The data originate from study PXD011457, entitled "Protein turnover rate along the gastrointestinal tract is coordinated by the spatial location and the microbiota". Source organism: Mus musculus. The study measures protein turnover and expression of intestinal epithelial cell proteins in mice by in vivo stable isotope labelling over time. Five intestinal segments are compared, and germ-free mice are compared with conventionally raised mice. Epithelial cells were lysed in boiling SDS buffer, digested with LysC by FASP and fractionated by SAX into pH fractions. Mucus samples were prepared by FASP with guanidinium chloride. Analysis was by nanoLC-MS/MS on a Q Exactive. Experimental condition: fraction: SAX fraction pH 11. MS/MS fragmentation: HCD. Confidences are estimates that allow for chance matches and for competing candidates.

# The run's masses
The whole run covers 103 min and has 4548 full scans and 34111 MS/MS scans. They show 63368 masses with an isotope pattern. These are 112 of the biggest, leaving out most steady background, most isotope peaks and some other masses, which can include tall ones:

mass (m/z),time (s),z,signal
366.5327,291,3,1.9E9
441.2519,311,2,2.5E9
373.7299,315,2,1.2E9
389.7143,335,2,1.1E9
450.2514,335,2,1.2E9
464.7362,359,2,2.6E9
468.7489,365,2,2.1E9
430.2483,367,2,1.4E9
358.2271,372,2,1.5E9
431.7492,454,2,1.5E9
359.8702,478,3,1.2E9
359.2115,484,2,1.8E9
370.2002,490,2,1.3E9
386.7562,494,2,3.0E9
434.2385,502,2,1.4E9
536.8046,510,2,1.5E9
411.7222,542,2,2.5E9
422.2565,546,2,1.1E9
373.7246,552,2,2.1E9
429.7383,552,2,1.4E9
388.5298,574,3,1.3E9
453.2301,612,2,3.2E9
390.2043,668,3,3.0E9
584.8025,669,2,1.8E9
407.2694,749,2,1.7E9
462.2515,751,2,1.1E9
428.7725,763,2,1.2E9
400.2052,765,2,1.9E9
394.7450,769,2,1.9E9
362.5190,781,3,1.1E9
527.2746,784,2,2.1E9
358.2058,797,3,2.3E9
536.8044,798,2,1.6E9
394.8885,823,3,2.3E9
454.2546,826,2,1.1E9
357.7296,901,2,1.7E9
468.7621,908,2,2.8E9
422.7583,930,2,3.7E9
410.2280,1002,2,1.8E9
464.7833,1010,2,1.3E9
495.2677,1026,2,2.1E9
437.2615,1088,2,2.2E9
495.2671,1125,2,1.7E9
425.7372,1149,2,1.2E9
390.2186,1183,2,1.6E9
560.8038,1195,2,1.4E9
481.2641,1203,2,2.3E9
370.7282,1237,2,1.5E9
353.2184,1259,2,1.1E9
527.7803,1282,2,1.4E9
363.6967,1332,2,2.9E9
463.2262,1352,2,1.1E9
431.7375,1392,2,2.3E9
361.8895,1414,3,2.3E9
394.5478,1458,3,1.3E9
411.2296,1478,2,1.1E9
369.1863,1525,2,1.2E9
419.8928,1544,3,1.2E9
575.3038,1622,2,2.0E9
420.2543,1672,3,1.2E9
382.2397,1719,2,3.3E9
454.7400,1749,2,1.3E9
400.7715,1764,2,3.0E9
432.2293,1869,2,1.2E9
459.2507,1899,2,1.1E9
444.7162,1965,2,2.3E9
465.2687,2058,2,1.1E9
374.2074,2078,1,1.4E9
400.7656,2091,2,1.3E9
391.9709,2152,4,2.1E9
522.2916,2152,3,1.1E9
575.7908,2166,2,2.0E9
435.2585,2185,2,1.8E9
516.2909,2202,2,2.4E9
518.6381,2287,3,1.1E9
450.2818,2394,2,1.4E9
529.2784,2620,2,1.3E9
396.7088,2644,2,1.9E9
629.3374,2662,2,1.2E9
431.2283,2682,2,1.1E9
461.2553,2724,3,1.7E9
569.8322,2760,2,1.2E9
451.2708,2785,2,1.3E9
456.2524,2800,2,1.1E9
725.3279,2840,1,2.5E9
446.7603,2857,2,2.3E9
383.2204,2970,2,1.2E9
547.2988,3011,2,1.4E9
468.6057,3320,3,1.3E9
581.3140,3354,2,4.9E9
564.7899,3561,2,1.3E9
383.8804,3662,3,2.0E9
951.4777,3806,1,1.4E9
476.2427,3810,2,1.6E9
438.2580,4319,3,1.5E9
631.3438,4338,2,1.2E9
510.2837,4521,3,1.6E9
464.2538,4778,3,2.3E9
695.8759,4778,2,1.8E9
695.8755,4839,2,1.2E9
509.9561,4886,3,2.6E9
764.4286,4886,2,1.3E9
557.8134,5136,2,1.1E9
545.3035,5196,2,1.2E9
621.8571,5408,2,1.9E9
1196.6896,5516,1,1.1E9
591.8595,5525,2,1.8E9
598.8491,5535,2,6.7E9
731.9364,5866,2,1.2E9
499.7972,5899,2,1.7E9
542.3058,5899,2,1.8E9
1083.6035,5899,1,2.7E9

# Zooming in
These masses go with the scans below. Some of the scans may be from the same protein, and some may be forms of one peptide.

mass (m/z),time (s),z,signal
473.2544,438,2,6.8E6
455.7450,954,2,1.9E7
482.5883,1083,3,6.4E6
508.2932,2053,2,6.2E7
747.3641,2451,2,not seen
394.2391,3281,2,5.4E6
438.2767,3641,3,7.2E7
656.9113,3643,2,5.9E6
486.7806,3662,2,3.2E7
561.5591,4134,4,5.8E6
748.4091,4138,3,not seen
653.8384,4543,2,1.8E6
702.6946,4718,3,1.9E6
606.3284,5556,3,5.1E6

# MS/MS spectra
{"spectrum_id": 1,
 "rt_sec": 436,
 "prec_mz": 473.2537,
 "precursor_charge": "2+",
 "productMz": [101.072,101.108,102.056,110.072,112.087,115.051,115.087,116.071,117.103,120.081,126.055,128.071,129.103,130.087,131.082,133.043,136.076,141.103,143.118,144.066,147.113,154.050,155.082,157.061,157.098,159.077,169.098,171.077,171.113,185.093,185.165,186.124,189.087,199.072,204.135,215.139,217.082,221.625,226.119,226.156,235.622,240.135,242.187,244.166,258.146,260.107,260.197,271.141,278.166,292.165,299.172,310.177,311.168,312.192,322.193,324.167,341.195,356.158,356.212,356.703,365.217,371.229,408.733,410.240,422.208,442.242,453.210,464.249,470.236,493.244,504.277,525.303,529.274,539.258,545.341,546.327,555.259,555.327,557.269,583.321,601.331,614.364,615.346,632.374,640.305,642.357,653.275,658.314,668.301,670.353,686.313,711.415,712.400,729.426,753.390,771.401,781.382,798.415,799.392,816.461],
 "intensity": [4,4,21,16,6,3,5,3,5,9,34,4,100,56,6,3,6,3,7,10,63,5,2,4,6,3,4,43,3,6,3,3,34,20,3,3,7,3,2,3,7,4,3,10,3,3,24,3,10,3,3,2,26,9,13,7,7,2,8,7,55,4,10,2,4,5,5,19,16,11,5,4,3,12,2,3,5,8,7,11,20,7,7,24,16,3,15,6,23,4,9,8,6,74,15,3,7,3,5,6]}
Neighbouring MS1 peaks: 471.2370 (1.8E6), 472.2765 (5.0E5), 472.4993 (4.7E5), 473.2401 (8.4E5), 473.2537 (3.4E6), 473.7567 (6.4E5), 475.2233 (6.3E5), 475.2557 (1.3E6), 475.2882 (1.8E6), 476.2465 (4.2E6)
Suggested sequence: ESPSRELK - firm
From: Beta-glucuronidase (Gusb, P12265)
Fragment matches: imm K = 101.11, a1 = 102.06, imm R-NH3 = 112.09, y1-H2O = 129.10, y1-NH3 = 130.09, y1 = 147.11, SP-CO internal = 157.10, SP internal = 185.09, a2 = 189.09, b2-H2O = 199.07, b2 = 217.08, y2-H2O = 242.19, y2 = 260.20, PSR internal = 341.20, y6-H2O(2+) = 356.21, y6-NH3(2+) = 356.70, y6(2+) = 365.22, y3-H2O = 371.23, y7(2+) = 408.73, p-H2O(2+) = 464.25, PSRE internal = 470.24, a5 = 529.27, b5-H2O = 539.26, y4 = 545.34, b5 = 557.27, PSREL internal = 583.32, y5-H2O = 614.36, y5-NH3 = 615.35, y5 = 632.37, a6 = 658.31, b6-H2O = 668.30, b6 = 686.31, y6-H2O = 711.42, y6-NH3 = 712.40, y6 = 729.43, a7 = 771.40, b7-H2O = 781.38, b7 = 799.39, y7 = 816.46

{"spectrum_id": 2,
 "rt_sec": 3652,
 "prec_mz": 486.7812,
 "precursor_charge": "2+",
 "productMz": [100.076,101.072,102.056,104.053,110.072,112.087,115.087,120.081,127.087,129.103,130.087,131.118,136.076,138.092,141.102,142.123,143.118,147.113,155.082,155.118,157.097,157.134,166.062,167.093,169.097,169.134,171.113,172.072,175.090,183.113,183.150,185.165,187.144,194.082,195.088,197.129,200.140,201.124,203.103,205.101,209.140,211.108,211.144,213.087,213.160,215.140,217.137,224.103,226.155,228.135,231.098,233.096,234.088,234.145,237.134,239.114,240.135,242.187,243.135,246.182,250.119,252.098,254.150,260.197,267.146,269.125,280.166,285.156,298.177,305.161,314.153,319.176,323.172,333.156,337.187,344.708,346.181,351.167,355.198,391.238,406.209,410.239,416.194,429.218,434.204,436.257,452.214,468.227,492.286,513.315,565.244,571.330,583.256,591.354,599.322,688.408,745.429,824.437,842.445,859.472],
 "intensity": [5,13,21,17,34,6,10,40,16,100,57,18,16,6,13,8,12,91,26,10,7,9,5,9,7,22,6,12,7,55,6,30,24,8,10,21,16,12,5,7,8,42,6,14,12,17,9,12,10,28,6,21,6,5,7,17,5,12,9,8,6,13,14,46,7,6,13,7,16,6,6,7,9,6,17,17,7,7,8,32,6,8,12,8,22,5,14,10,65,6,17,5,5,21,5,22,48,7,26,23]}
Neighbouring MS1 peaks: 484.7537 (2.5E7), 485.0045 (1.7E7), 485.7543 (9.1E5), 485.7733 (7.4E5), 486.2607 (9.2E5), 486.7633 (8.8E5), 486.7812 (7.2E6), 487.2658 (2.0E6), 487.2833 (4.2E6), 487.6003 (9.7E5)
Suggested sequence: LNGPVTMLK - firm
From: Polypeptide N-acetylgalactosaminyltransferase 1 (Galnt1, O08912)
Fragment matches: imm M = 104.05, y1-H2O = 129.10, y1-NH3 = 130.09, y1 = 147.11, a2 = 200.14, b2-NH3 = 211.11, b2 = 228.14, y2-H2O = 242.19, GPV internal = 254.15, y2 = 260.20, b3-H2O = 267.15, NGP internal = 269.13, PVT-H2O internal = 280.17, b3 = 285.16, PVT internal = 298.18, y6(2+) = 344.71, TML internal = 346.18, GPVT internal = 355.20, y3 = 391.24, PVTM internal = 429.22, y4 = 492.29, y5 = 591.35, y6 = 688.41, y7 = 745.43, y8-NH3 = 842.45, y8 = 859.47

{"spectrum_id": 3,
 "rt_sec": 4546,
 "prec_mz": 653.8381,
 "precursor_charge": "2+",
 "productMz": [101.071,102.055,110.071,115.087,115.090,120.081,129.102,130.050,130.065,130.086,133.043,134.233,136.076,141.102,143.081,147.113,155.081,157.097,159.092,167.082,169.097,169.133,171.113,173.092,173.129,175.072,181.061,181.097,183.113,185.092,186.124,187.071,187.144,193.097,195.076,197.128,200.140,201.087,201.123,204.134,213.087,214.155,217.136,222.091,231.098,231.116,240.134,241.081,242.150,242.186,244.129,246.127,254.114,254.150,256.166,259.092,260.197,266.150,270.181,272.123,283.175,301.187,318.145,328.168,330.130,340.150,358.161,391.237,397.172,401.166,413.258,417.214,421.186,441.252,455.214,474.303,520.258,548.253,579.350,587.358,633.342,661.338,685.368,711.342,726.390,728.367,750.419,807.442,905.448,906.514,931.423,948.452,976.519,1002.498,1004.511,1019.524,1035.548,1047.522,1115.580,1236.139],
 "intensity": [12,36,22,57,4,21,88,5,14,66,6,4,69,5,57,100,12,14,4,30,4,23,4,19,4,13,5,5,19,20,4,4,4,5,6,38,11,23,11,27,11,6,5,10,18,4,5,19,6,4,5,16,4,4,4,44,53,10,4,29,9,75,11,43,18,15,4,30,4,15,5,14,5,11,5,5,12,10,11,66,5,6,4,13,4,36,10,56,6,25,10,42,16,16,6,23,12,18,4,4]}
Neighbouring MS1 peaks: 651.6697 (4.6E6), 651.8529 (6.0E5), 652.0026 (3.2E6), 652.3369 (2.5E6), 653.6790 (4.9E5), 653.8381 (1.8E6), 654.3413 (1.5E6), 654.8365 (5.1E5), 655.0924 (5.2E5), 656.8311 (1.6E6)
Suggested sequence: AAEEVGYPVMIK - firm
From: Acetyl-CoA carboxylase 1 (Acaca, Q5SWU9)
Fragment matches: imm E = 102.06, a2 = 115.09, y1-H2O = 129.10, y1-NH3 = 130.09, imm Y = 136.08, b2 = 143.08, y1 = 147.11, y2-H2O = 242.19, a3 = 244.13, b3-H2O = 254.11, y2 = 260.20, b3 = 272.12, GYP internal = 318.15, PVM internal = 328.17, AEE internal = 330.13, EEV-H2O internal = 340.15, EEV internal = 358.16, y3 = 391.24, b4 = 401.17, VGYP internal = 417.21, PVMI internal = 441.25, y5 = 587.36, y6 = 750.42, y7 = 807.44, y8 = 906.51, y9 = 1035.55

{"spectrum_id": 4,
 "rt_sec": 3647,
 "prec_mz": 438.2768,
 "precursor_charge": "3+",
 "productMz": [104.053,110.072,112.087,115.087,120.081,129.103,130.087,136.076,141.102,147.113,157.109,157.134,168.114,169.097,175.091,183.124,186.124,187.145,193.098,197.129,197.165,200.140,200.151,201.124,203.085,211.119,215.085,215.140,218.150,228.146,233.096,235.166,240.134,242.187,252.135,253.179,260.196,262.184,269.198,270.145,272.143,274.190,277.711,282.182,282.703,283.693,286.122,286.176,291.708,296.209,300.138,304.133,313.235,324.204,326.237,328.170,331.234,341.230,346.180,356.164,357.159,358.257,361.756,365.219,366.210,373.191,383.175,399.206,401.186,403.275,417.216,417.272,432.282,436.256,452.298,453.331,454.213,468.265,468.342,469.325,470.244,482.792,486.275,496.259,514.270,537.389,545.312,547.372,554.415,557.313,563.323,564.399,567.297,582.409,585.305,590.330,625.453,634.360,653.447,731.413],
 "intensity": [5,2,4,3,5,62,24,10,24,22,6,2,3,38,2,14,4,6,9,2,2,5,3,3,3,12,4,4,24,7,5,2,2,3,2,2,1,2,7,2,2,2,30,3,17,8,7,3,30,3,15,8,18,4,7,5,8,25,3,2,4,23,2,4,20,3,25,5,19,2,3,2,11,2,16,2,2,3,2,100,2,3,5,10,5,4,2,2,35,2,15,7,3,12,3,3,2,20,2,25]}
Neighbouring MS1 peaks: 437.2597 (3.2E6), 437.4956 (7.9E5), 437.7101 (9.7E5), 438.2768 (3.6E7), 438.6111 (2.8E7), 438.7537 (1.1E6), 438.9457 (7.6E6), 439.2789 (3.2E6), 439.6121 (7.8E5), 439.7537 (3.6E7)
Suggested sequence: RALKIPAMTIAK - firm
From: 60 kDa heat shock protein, mitochondrial (Hspd1, P63038)
Fragment matches: imm M = 104.05, imm R-NH3 = 112.09, y1-H2O = 129.10, y1-NH3 = 130.09, PA-CO internal = 141.10, y1 = 147.11, PA internal = 169.10, AM-CO internal = 175.09, TI-CO internal = 187.15, TI-H2O internal = 197.13, y2-H2O = 200.14, a2 = 200.15, y2-NH3 = 201.12, AM internal = 203.09, b2-NH3 = 211.12, MT-H2O internal = 215.09, TI internal = 215.14, y2 = 218.15, b2 = 228.15, MT internal = 233.10, b4(2+) = 235.17, LK internal = 242.19, IPA internal = 282.18, b5-H2O(2+) = 282.70, AMT-H2O internal = 286.12, TIA internal = 286.18, b5(2+) = 291.71, PAM internal = 300.14, AMT internal = 304.13, a3 = 313.24, b3-NH3 = 324.20, MTI-H2O internal = 328.17, y3 = 331.23, b3 = 341.23, MTI internal = 346.18, y7(2+) = 366.21, PAMT internal = 401.19, AMTI internal = 417.22, y4 = 432.28, b4-NH3 = 452.30, b4 = 469.33, b9-H2O(2+) = 482.79, PAMTI internal = 514.27, y5-H2O = 545.31, a5 = 554.42, y5 = 563.32, b5-H2O = 564.40, b5 = 582.41, PAMTIA internal = 585.31, y6 = 634.36, y7 = 731.41

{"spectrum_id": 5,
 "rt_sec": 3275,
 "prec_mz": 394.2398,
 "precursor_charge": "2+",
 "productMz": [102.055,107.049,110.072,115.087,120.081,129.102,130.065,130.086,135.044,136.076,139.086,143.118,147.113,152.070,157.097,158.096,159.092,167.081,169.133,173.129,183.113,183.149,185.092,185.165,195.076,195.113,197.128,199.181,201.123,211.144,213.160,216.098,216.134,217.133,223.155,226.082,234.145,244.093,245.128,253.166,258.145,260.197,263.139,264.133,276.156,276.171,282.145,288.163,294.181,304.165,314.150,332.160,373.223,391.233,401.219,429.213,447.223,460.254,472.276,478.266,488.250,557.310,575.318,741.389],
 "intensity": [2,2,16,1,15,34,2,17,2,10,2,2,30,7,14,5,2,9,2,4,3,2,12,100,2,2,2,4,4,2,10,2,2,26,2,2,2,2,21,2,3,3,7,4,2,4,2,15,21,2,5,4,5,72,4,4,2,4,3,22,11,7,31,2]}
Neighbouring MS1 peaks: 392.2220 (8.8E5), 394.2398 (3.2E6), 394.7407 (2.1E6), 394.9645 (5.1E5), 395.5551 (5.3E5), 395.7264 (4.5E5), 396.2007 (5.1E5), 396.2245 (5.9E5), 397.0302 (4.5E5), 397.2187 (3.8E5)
Suggested sequence: VIPSPFK - good
From: Serine hydroxymethyltransferase, mitochondrial (Shmt2, Q9CZN7)
Fragment matches: imm F = 120.08, y1-H2O = 129.10, y1-NH3 = 130.09, y1 = 147.11, PS-CO internal = 157.10, PS-H2O internal = 167.08, IP-CO internal = 183.15, PS internal = 185.09, a2 = 185.17, IP internal = 211.14, b2 = 213.16, PF-CO internal = 217.13, PF internal = 245.13, PSP-H2O internal = 264.13, y2-H2O = 276.17, PSP internal = 282.15, y5(2+) = 288.16, y2 = 294.18, SPF-H2O internal = 314.15, SPF internal = 332.16, y3-H2O = 373.22, y3 = 391.23, PSPF internal = 429.21, y4-H2O = 460.25, y4 = 478.27, y5-H2O = 557.31, y5 = 575.32

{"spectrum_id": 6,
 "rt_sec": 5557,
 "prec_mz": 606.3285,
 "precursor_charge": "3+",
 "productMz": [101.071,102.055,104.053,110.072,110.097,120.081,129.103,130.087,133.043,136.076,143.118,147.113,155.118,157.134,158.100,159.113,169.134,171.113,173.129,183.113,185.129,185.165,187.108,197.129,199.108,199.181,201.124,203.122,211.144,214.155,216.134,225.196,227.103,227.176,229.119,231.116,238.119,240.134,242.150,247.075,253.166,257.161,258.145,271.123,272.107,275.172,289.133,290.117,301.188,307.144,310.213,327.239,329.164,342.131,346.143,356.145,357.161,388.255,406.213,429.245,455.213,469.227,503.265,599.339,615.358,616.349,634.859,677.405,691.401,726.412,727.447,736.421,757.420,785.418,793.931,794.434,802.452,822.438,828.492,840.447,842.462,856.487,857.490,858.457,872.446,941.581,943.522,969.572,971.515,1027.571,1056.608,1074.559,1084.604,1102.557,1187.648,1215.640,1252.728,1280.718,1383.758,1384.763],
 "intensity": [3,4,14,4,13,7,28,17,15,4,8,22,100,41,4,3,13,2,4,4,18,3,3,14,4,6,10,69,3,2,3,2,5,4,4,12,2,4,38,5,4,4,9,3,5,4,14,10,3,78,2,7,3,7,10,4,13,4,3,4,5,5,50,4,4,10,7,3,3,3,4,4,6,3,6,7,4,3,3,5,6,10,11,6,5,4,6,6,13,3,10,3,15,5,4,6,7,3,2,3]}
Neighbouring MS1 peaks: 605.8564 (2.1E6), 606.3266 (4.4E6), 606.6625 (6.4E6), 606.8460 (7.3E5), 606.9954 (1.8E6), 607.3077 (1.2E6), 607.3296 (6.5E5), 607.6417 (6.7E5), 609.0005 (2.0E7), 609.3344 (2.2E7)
Suggested sequence: VMDLEARTVSVLPVC[Carbamidomethyl]K - firm
From: NHL repeat-containing protein 2 (Nhlrc2, Q8BZW8)
Fragment matches: imm E = 102.06, imm M = 104.05, y1-H2O = 129.10, y1-NH3 = 130.09, imm C(cam) = 133.04, y1 = 147.11, a2 = 203.12, b2 = 231.12, y2-H2O = 289.13, y2-NH3 = 290.12, y2 = 307.14, VLP internal = 310.21, b3 = 346.14, PVC[Carbamidomethyl] internal = 357.16, y3 = 406.21, y4 = 503.27, y11(2+) = 615.36, y5 = 616.35, y13(2+) = 736.42, y7-NH3 = 785.42, y14(2+) = 793.93, y14(2+) 13C = 794.43, y7 = 802.45, a10 = 1074.56, b10 = 1102.56

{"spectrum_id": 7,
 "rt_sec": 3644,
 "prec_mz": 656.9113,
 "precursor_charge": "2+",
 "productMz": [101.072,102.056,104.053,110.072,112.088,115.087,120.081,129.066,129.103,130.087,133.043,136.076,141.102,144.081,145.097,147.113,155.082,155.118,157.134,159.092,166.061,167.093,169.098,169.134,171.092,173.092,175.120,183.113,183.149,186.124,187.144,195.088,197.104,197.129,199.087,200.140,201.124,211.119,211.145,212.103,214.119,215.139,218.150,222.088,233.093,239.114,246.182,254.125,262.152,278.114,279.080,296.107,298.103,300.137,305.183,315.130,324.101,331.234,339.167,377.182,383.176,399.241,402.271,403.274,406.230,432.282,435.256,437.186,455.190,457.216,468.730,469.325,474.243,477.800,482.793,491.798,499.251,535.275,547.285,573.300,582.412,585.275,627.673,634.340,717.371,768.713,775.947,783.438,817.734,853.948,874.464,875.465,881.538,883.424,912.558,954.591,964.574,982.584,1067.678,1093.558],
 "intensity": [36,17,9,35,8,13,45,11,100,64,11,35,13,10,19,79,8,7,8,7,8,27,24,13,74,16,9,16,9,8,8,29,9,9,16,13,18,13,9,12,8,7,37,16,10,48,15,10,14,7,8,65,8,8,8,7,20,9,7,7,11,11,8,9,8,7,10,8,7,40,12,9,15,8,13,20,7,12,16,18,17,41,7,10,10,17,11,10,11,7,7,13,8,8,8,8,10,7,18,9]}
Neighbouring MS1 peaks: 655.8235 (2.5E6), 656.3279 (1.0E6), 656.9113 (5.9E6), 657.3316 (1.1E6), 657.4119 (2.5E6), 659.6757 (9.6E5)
Same neutral mass as scan 4, in a different charge state and at about the same time. Recurring here: that scan's b4, b5, y1, y2, y3 and y4.
Suggested sequence: RALKIPAMTIAK - firm
From: 60 kDa heat shock protein, mitochondrial (Hspd1, P63038)
Fragment matches: imm M = 104.05, imm R-NH3 = 112.09, y1-H2O = 129.10, y1-NH3 = 130.09, y1 = 147.11, y2-H2O = 200.14, y2-NH3 = 201.12, b2-NH3 = 211.12, y2 = 218.15, PAM internal = 300.14, y3 = 331.23, y4 = 432.28, b4 = 469.33, b9-H2O(2+) = 482.79, b9(2+) = 491.80, b5 = 582.41, b8 = 881.54, a9 = 954.59, b9-H2O = 964.57, b9 = 982.58

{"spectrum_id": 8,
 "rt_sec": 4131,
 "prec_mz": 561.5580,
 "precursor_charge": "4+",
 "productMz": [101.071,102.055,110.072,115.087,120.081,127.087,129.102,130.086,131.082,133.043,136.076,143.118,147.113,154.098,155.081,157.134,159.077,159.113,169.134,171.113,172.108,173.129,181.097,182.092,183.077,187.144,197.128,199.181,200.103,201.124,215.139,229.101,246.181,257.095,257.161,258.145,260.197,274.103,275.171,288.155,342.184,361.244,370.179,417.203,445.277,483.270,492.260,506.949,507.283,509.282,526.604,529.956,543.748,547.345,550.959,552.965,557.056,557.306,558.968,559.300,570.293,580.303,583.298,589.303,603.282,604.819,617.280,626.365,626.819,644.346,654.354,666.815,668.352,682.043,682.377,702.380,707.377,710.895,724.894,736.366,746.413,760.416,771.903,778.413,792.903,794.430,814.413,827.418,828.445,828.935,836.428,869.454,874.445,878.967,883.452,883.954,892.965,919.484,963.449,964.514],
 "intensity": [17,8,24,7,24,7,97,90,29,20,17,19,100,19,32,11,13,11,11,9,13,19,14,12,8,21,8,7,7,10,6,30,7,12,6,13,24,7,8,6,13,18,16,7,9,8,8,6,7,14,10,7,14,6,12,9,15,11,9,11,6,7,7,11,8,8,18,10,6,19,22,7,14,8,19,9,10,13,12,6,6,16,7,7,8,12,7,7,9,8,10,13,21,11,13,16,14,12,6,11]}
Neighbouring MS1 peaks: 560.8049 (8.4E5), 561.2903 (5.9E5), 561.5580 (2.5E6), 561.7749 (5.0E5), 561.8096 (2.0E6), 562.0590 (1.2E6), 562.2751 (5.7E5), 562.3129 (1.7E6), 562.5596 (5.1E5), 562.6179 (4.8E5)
Suggested sequence: QALGRAC[Carbamidomethyl]GVSRPVIAC[Carbamidomethyl]SVTIK - good
From: NHP2-like protein 1 (Snu13, Q9D0T1)
Fragment matches: a1 = 101.07, y1-H2O = 129.10, y1-NH3 = 130.09, imm C(cam) = 133.04, y1 = 147.11, a2 = 172.11, b2-H2O = 182.09, b2-NH3 = 183.08, b2 = 200.10, y2 = 260.20, SVT internal = 288.16, y3 = 361.24, b5-NH3 = 509.28, y5 = 547.35, p-H2O(4+) = 557.06, p-NH3(4+) = 557.31, b11-NH3(2+) = 570.29, y18(3+) = 644.35, b13-NH3(2+) = 668.35, y19(3+) = 682.04, y6 = 707.38, b14-NH3(2+) = 724.89, y7 = 778.41, b17-H2O(2+) = 883.45, b17-H2O(2+) 13C = 883.95

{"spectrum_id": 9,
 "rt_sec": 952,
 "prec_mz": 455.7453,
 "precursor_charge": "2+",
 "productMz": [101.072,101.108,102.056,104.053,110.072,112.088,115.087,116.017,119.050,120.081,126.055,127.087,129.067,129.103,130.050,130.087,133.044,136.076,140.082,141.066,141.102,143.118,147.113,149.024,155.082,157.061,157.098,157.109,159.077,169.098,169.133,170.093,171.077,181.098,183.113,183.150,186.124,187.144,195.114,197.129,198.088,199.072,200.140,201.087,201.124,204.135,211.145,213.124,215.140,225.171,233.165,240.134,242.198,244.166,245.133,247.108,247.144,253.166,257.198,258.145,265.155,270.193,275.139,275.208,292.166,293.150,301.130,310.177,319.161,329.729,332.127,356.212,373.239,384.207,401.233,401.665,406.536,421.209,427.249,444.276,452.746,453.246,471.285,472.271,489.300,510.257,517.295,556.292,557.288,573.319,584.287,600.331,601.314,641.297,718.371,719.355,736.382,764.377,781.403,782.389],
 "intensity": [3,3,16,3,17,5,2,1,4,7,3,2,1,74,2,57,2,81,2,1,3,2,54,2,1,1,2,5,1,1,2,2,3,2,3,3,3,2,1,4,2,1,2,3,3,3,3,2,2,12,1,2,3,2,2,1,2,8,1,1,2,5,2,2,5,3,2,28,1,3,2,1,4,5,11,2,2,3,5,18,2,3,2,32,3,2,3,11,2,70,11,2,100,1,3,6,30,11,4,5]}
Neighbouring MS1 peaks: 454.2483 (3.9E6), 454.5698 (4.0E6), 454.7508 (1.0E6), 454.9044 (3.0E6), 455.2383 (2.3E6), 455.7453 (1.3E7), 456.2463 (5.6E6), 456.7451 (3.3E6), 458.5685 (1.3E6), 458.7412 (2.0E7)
Suggested sequence: RLMAEYK - firm
From: Ubiquitin-conjugating enzyme E2 G2 (Ube2g2, P60605)
Fragment matches: imm K = 101.11, imm E = 102.06, imm M = 104.05, imm R-NH3 = 112.09, y1-H2O = 129.10, y1-NH3 = 130.09, imm Y = 136.08, y1 = 147.11, AE internal = 201.09, a2 = 242.20, LM internal = 245.13, b2-NH3 = 253.17, b2 = 270.19, y2-H2O = 292.17, y2-NH3 = 293.15, y2 = 310.18, MAE internal = 332.13, a3 = 373.24, b3-NH3 = 384.21, b3 = 401.23, y3-H2O = 421.21, a4 = 444.28, b4 = 472.27, y4 = 510.26, a5 = 573.32, b5-NH3 = 584.29, b5 = 601.31, y5 = 641.30, a6 = 736.38, b6 = 764.38

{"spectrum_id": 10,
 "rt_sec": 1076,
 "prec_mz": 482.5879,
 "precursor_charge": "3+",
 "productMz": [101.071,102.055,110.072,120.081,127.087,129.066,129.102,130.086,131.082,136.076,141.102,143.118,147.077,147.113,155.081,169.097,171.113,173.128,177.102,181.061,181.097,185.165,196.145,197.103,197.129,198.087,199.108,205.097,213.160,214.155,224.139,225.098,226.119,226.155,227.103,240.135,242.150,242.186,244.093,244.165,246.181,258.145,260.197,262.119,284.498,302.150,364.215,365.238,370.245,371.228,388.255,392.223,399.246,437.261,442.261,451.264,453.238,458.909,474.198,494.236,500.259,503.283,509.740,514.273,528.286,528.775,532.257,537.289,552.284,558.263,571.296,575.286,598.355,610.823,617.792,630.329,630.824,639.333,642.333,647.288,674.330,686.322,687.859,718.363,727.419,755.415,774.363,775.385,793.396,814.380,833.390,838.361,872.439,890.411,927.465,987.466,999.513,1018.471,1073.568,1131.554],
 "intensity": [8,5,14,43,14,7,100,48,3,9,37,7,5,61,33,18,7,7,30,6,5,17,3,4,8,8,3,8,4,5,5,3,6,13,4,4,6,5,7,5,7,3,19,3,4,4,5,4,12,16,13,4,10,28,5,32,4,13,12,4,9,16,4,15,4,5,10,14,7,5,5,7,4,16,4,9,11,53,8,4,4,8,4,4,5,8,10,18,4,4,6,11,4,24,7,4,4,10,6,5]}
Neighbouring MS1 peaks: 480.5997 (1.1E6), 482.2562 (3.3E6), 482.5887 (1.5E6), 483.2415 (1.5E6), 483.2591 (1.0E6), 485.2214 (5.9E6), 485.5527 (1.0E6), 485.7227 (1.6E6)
Suggested sequence: APGFGDNRKN[Deamidated]QLK - firm
From: 60 kDa heat shock protein, mitochondrial (Hspd1, P63038)
Fragment matches: imm Q = 101.07, imm F = 120.08, y1-H2O = 129.10, y1-NH3 = 130.09, a2 = 141.10, y1 = 147.11, b2 = 169.10, b3 = 226.12, y2-H2O = 242.19, y2 = 260.20, GFG internal = 262.12, PGF internal = 302.15, y3-H2O = 370.25, y3-NH3 = 371.23, y3 = 388.26, NRK internal = 399.25, y7(2+) = 451.26, y12(3+) = 458.91, PGFGD internal = 474.20, y8-NH3(2+) = 500.26, y4 = 503.28, DNRK internal = 514.27, y9-H2O(2+) = 528.29, y9-NH3(2+) = 528.78, y9(2+) = 537.29, y10(2+) = 610.82, y11-H2O(2+) = 630.33, y11-NH3(2+) = 630.82, y11(2+) = 639.33, y12(2+) = 687.86, y8-NH3 = 999.51, y9 = 1073.57

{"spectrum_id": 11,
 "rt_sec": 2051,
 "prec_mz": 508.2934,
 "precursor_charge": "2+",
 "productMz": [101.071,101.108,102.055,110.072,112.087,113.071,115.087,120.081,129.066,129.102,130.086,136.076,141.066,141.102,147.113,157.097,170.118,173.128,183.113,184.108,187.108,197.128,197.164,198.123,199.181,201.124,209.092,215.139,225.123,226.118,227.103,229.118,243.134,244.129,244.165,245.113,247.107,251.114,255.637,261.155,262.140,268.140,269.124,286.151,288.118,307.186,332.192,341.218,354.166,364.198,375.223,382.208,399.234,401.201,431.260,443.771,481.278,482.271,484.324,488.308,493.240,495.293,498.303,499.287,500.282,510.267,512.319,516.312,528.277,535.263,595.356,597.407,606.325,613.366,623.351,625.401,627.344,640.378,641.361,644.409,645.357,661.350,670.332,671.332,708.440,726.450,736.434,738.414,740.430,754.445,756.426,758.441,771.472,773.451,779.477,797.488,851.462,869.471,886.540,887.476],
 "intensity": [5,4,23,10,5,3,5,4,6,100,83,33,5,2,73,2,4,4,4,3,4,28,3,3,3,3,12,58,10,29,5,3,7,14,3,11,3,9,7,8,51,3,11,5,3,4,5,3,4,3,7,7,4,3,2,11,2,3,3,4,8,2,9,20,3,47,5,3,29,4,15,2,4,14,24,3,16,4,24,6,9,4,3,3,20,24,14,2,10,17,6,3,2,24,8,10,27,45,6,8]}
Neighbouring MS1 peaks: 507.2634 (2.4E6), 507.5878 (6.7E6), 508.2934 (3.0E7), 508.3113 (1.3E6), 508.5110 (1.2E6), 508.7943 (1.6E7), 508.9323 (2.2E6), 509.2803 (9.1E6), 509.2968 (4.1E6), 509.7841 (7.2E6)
Suggested sequence: ELERLIDK - tentative / ELERILDK - tentative
From: Cullin-4A (Cul4a, Q3TCH7) (or a close relative)
Fragment matches, assuming the first: imm K = 101.11, a1 = 102.06, imm R-NH3 = 112.09, y1-H2O = 129.10, y1-NH3 = 130.09, y1 = 147.11, ID-CO internal = 201.12, a2 = 215.14, b2-H2O = 225.12, ID internal = 229.12, b2 = 243.13, y2-H2O = 244.13, y2-NH3 = 245.11, b4-H2O(2+) = 255.64, y2 = 262.14, ER-H2O internal = 268.14, ER internal = 286.15, b3-H2O = 354.17, y3 = 375.22, LER internal = 399.23, y7(2+) = 443.77, y4 = 488.31, RLID internal = 498.30, p-H2O(2+) = 499.29, a4 = 500.28, b4-H2O = 510.27, LERL internal = 512.32, b4 = 528.28, a5 = 613.37, b5-H2O = 623.35, b5 = 641.36, y5 = 644.41, a6 = 726.45, b6-H2O = 736.43, b6 = 754.45, y6-NH3 = 756.43, y6 = 773.45, b7-H2O = 851.46, b7 = 869.47, y7 = 886.54

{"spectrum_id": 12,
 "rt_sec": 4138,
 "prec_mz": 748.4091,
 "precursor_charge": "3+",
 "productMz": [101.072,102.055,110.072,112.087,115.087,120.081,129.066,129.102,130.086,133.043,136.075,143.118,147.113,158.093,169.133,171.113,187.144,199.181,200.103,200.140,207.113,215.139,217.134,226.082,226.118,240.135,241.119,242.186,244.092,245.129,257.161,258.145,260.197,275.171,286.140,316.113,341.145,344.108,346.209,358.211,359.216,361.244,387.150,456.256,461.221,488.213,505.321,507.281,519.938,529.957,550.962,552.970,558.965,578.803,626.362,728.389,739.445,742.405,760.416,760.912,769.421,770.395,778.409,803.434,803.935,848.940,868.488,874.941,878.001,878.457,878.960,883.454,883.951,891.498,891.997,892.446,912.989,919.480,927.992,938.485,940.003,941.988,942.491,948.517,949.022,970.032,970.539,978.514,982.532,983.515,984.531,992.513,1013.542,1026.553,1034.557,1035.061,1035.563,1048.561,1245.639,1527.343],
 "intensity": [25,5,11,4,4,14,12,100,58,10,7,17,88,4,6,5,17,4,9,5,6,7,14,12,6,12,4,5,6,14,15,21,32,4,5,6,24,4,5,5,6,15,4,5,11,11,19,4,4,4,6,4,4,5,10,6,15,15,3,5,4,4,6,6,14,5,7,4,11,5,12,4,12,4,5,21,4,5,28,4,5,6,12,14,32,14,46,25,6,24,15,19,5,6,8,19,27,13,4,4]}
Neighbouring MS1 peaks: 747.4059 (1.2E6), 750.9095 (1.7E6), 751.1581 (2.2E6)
The same neutral mass as scan 8, at another charge and at about the same time. Shared peaks include that scan's b2, y1, y2, y3 and y7.
Suggested sequence: QALGRAC[Carbamidomethyl]GVSRPVIAC[Carbamidomethyl]SVTIK - good
From: NHP2-like protein 1 (Snu13, Q9D0T1)
Fragment matches: a1 = 101.07, imm R-NH3 = 112.09, y1-H2O = 129.10, y1-NH3 = 130.09, imm C(cam) = 133.04, y1 = 147.11, b2 = 200.10, y2-H2O = 242.19, y2 = 260.20, y3 = 361.24, b11(2+) = 578.80, p-H2O(3+) = 742.41, y7 = 778.41, b16(2+) = 848.94, b17-H2O(2+) = 883.45, b17-NH3(2+) = 883.95, y8 = 891.50, b18(2+) = 941.99, b18(2+) 13C = 942.49, b19-H2O(2+) = 983.52, b19(2+) = 992.51

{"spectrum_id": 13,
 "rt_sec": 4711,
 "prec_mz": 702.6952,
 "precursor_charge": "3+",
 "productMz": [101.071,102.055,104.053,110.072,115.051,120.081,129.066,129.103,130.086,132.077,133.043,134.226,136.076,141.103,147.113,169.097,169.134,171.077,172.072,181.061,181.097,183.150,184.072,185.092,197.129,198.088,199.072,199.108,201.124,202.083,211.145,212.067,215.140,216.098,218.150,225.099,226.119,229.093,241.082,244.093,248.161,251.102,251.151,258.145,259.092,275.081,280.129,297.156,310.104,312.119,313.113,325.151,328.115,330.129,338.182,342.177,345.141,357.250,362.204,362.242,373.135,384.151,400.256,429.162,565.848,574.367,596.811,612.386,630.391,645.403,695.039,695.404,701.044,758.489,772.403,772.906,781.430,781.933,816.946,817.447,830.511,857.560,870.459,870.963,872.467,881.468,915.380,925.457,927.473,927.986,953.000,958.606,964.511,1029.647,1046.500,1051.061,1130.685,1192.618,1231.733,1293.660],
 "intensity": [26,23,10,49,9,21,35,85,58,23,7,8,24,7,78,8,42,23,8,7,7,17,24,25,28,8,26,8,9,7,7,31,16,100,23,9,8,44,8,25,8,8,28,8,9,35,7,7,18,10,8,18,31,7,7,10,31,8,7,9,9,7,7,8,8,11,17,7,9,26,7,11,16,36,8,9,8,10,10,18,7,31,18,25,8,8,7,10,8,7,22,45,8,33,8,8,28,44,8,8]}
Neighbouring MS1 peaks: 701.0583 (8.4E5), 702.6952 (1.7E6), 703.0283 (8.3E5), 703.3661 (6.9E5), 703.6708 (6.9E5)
Suggested sequence: TNEEAGDGTTTATVLARSIAK - firm
From: 60 kDa heat shock protein, mitochondrial (Hspd1, P63038)
Fragment matches: imm E = 102.06, y1-H2O = 129.10, y1-NH3 = 130.09, y1 = 147.11, b2-H2O = 198.09, b2-NH3 = 199.07, y2-NH3 = 201.12, b2 = 216.10, y2 = 218.15, AGD internal = 244.09, EEA-H2O internal = 312.12, b3-NH3 = 328.12, EEA internal = 330.13, b3 = 345.14, NEE internal = 373.14, y4-H2O = 400.26, y11(2+) = 565.85, y5 = 574.37, y6 = 645.40, y14(2+) = 695.40, y7 = 758.49, y16(2+) = 781.43, y16(2+) 13C = 781.93, y17(2+) = 816.95, y17(2+) 13C = 817.45, y8 = 857.56, y18-H2O(2+) = 872.47, y18(2+) = 881.47, y9 = 958.61, y10 = 1029.65, y11 = 1130.69, y12 = 1231.73

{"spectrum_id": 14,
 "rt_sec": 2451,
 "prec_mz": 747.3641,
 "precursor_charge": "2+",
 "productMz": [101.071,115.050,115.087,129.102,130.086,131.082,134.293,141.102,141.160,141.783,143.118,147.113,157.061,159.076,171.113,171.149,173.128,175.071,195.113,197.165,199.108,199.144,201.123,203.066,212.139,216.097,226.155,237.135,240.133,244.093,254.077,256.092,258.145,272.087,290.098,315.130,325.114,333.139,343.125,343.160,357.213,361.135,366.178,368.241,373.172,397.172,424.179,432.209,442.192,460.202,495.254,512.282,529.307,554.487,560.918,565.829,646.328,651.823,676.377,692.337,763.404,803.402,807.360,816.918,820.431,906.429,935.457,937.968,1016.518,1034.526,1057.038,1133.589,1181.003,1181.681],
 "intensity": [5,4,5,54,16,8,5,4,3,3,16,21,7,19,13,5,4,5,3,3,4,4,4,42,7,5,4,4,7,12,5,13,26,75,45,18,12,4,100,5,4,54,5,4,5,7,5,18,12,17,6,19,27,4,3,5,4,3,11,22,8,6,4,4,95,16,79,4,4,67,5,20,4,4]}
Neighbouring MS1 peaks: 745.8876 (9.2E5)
Suggested sequence: SDSAVVDGSFPREK - firm
From: NHL repeat-containing protein 2 (Nhlrc2, Q8BZW8)
Fragment matches: y1-H2O = 129.10, y1-NH3 = 130.09, SA-CO internal = 131.08, AV-CO internal = 143.12, y1 = 147.11, SA internal = 159.08, AV internal = 171.11, VV-CO internal = 171.15, a2 = 175.07, VV internal = 199.14, b2 = 203.07, y2-H2O = 258.15, b3-H2O = 272.09, b3 = 290.10, a4 = 333.14, b4-H2O = 343.13, SAVV internal = 357.21, b4 = 361.14, DSAV internal = 373.17, a5 = 432.21, b5-H2O = 442.19, b5 = 460.20, y4-NH3 = 512.28, y4 = 529.31, y12(2+) = 646.33, y5 = 676.38, y6 = 763.40, y7-NH3 = 803.40, y7 = 820.43, y8 = 935.46, y9-H2O = 1016.52, y9 = 1034.53, y10 = 1133.59

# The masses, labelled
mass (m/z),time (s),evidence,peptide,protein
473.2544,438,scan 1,ESPSRELK,Gusb
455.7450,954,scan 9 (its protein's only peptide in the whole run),RLMAEYK,Ube2g2 (rests on one peptide)
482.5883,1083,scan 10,APGFGDNRKN[Deamidated]QLK,Hspd1
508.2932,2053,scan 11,ELERLIDK (I or L uncertain),Cul4a (or a close relative)
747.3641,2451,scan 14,SDSAVVDGSFPREK,Nhlrc2
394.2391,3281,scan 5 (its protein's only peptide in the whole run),VIPSPFK,Shmt2 (rests on one peptide)
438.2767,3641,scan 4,RALKIPAMTIAK,Hspd1
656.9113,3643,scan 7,RALKIPAMTIAK,Hspd1
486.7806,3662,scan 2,LNGPVTMLK,Galnt1
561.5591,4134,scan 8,QALGRAC[Carbamidomethyl]GVSRPVIAC[Carbamidomethyl]SVTIK,Snu13
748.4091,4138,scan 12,QALGRAC[Carbamidomethyl]GVSRPVIAC[Carbamidomethyl]SVTIK,Snu13
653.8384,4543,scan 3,AAEEVGYPVMIK,Acaca
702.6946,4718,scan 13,TNEEAGDGTTTATVLARSIAK,Hspd1
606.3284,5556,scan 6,VMDLEARTVSVLPVC[Carbamidomethyl]K,Nhlrc2

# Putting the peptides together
- Scans 4, 7, 10 and 13: 3 peptides of 60 kDa heat shock protein, mitochondrial (Hspd1, P63038). These scans cover residues 105-125, 302-314 and 470-481 of its 573 residues.
- Scans 6 and 14: 2 peptides of NHL repeat-containing protein 2 (Nhlrc2, Q8BZW8). These scans cover residues 557-586 of its 725 residues.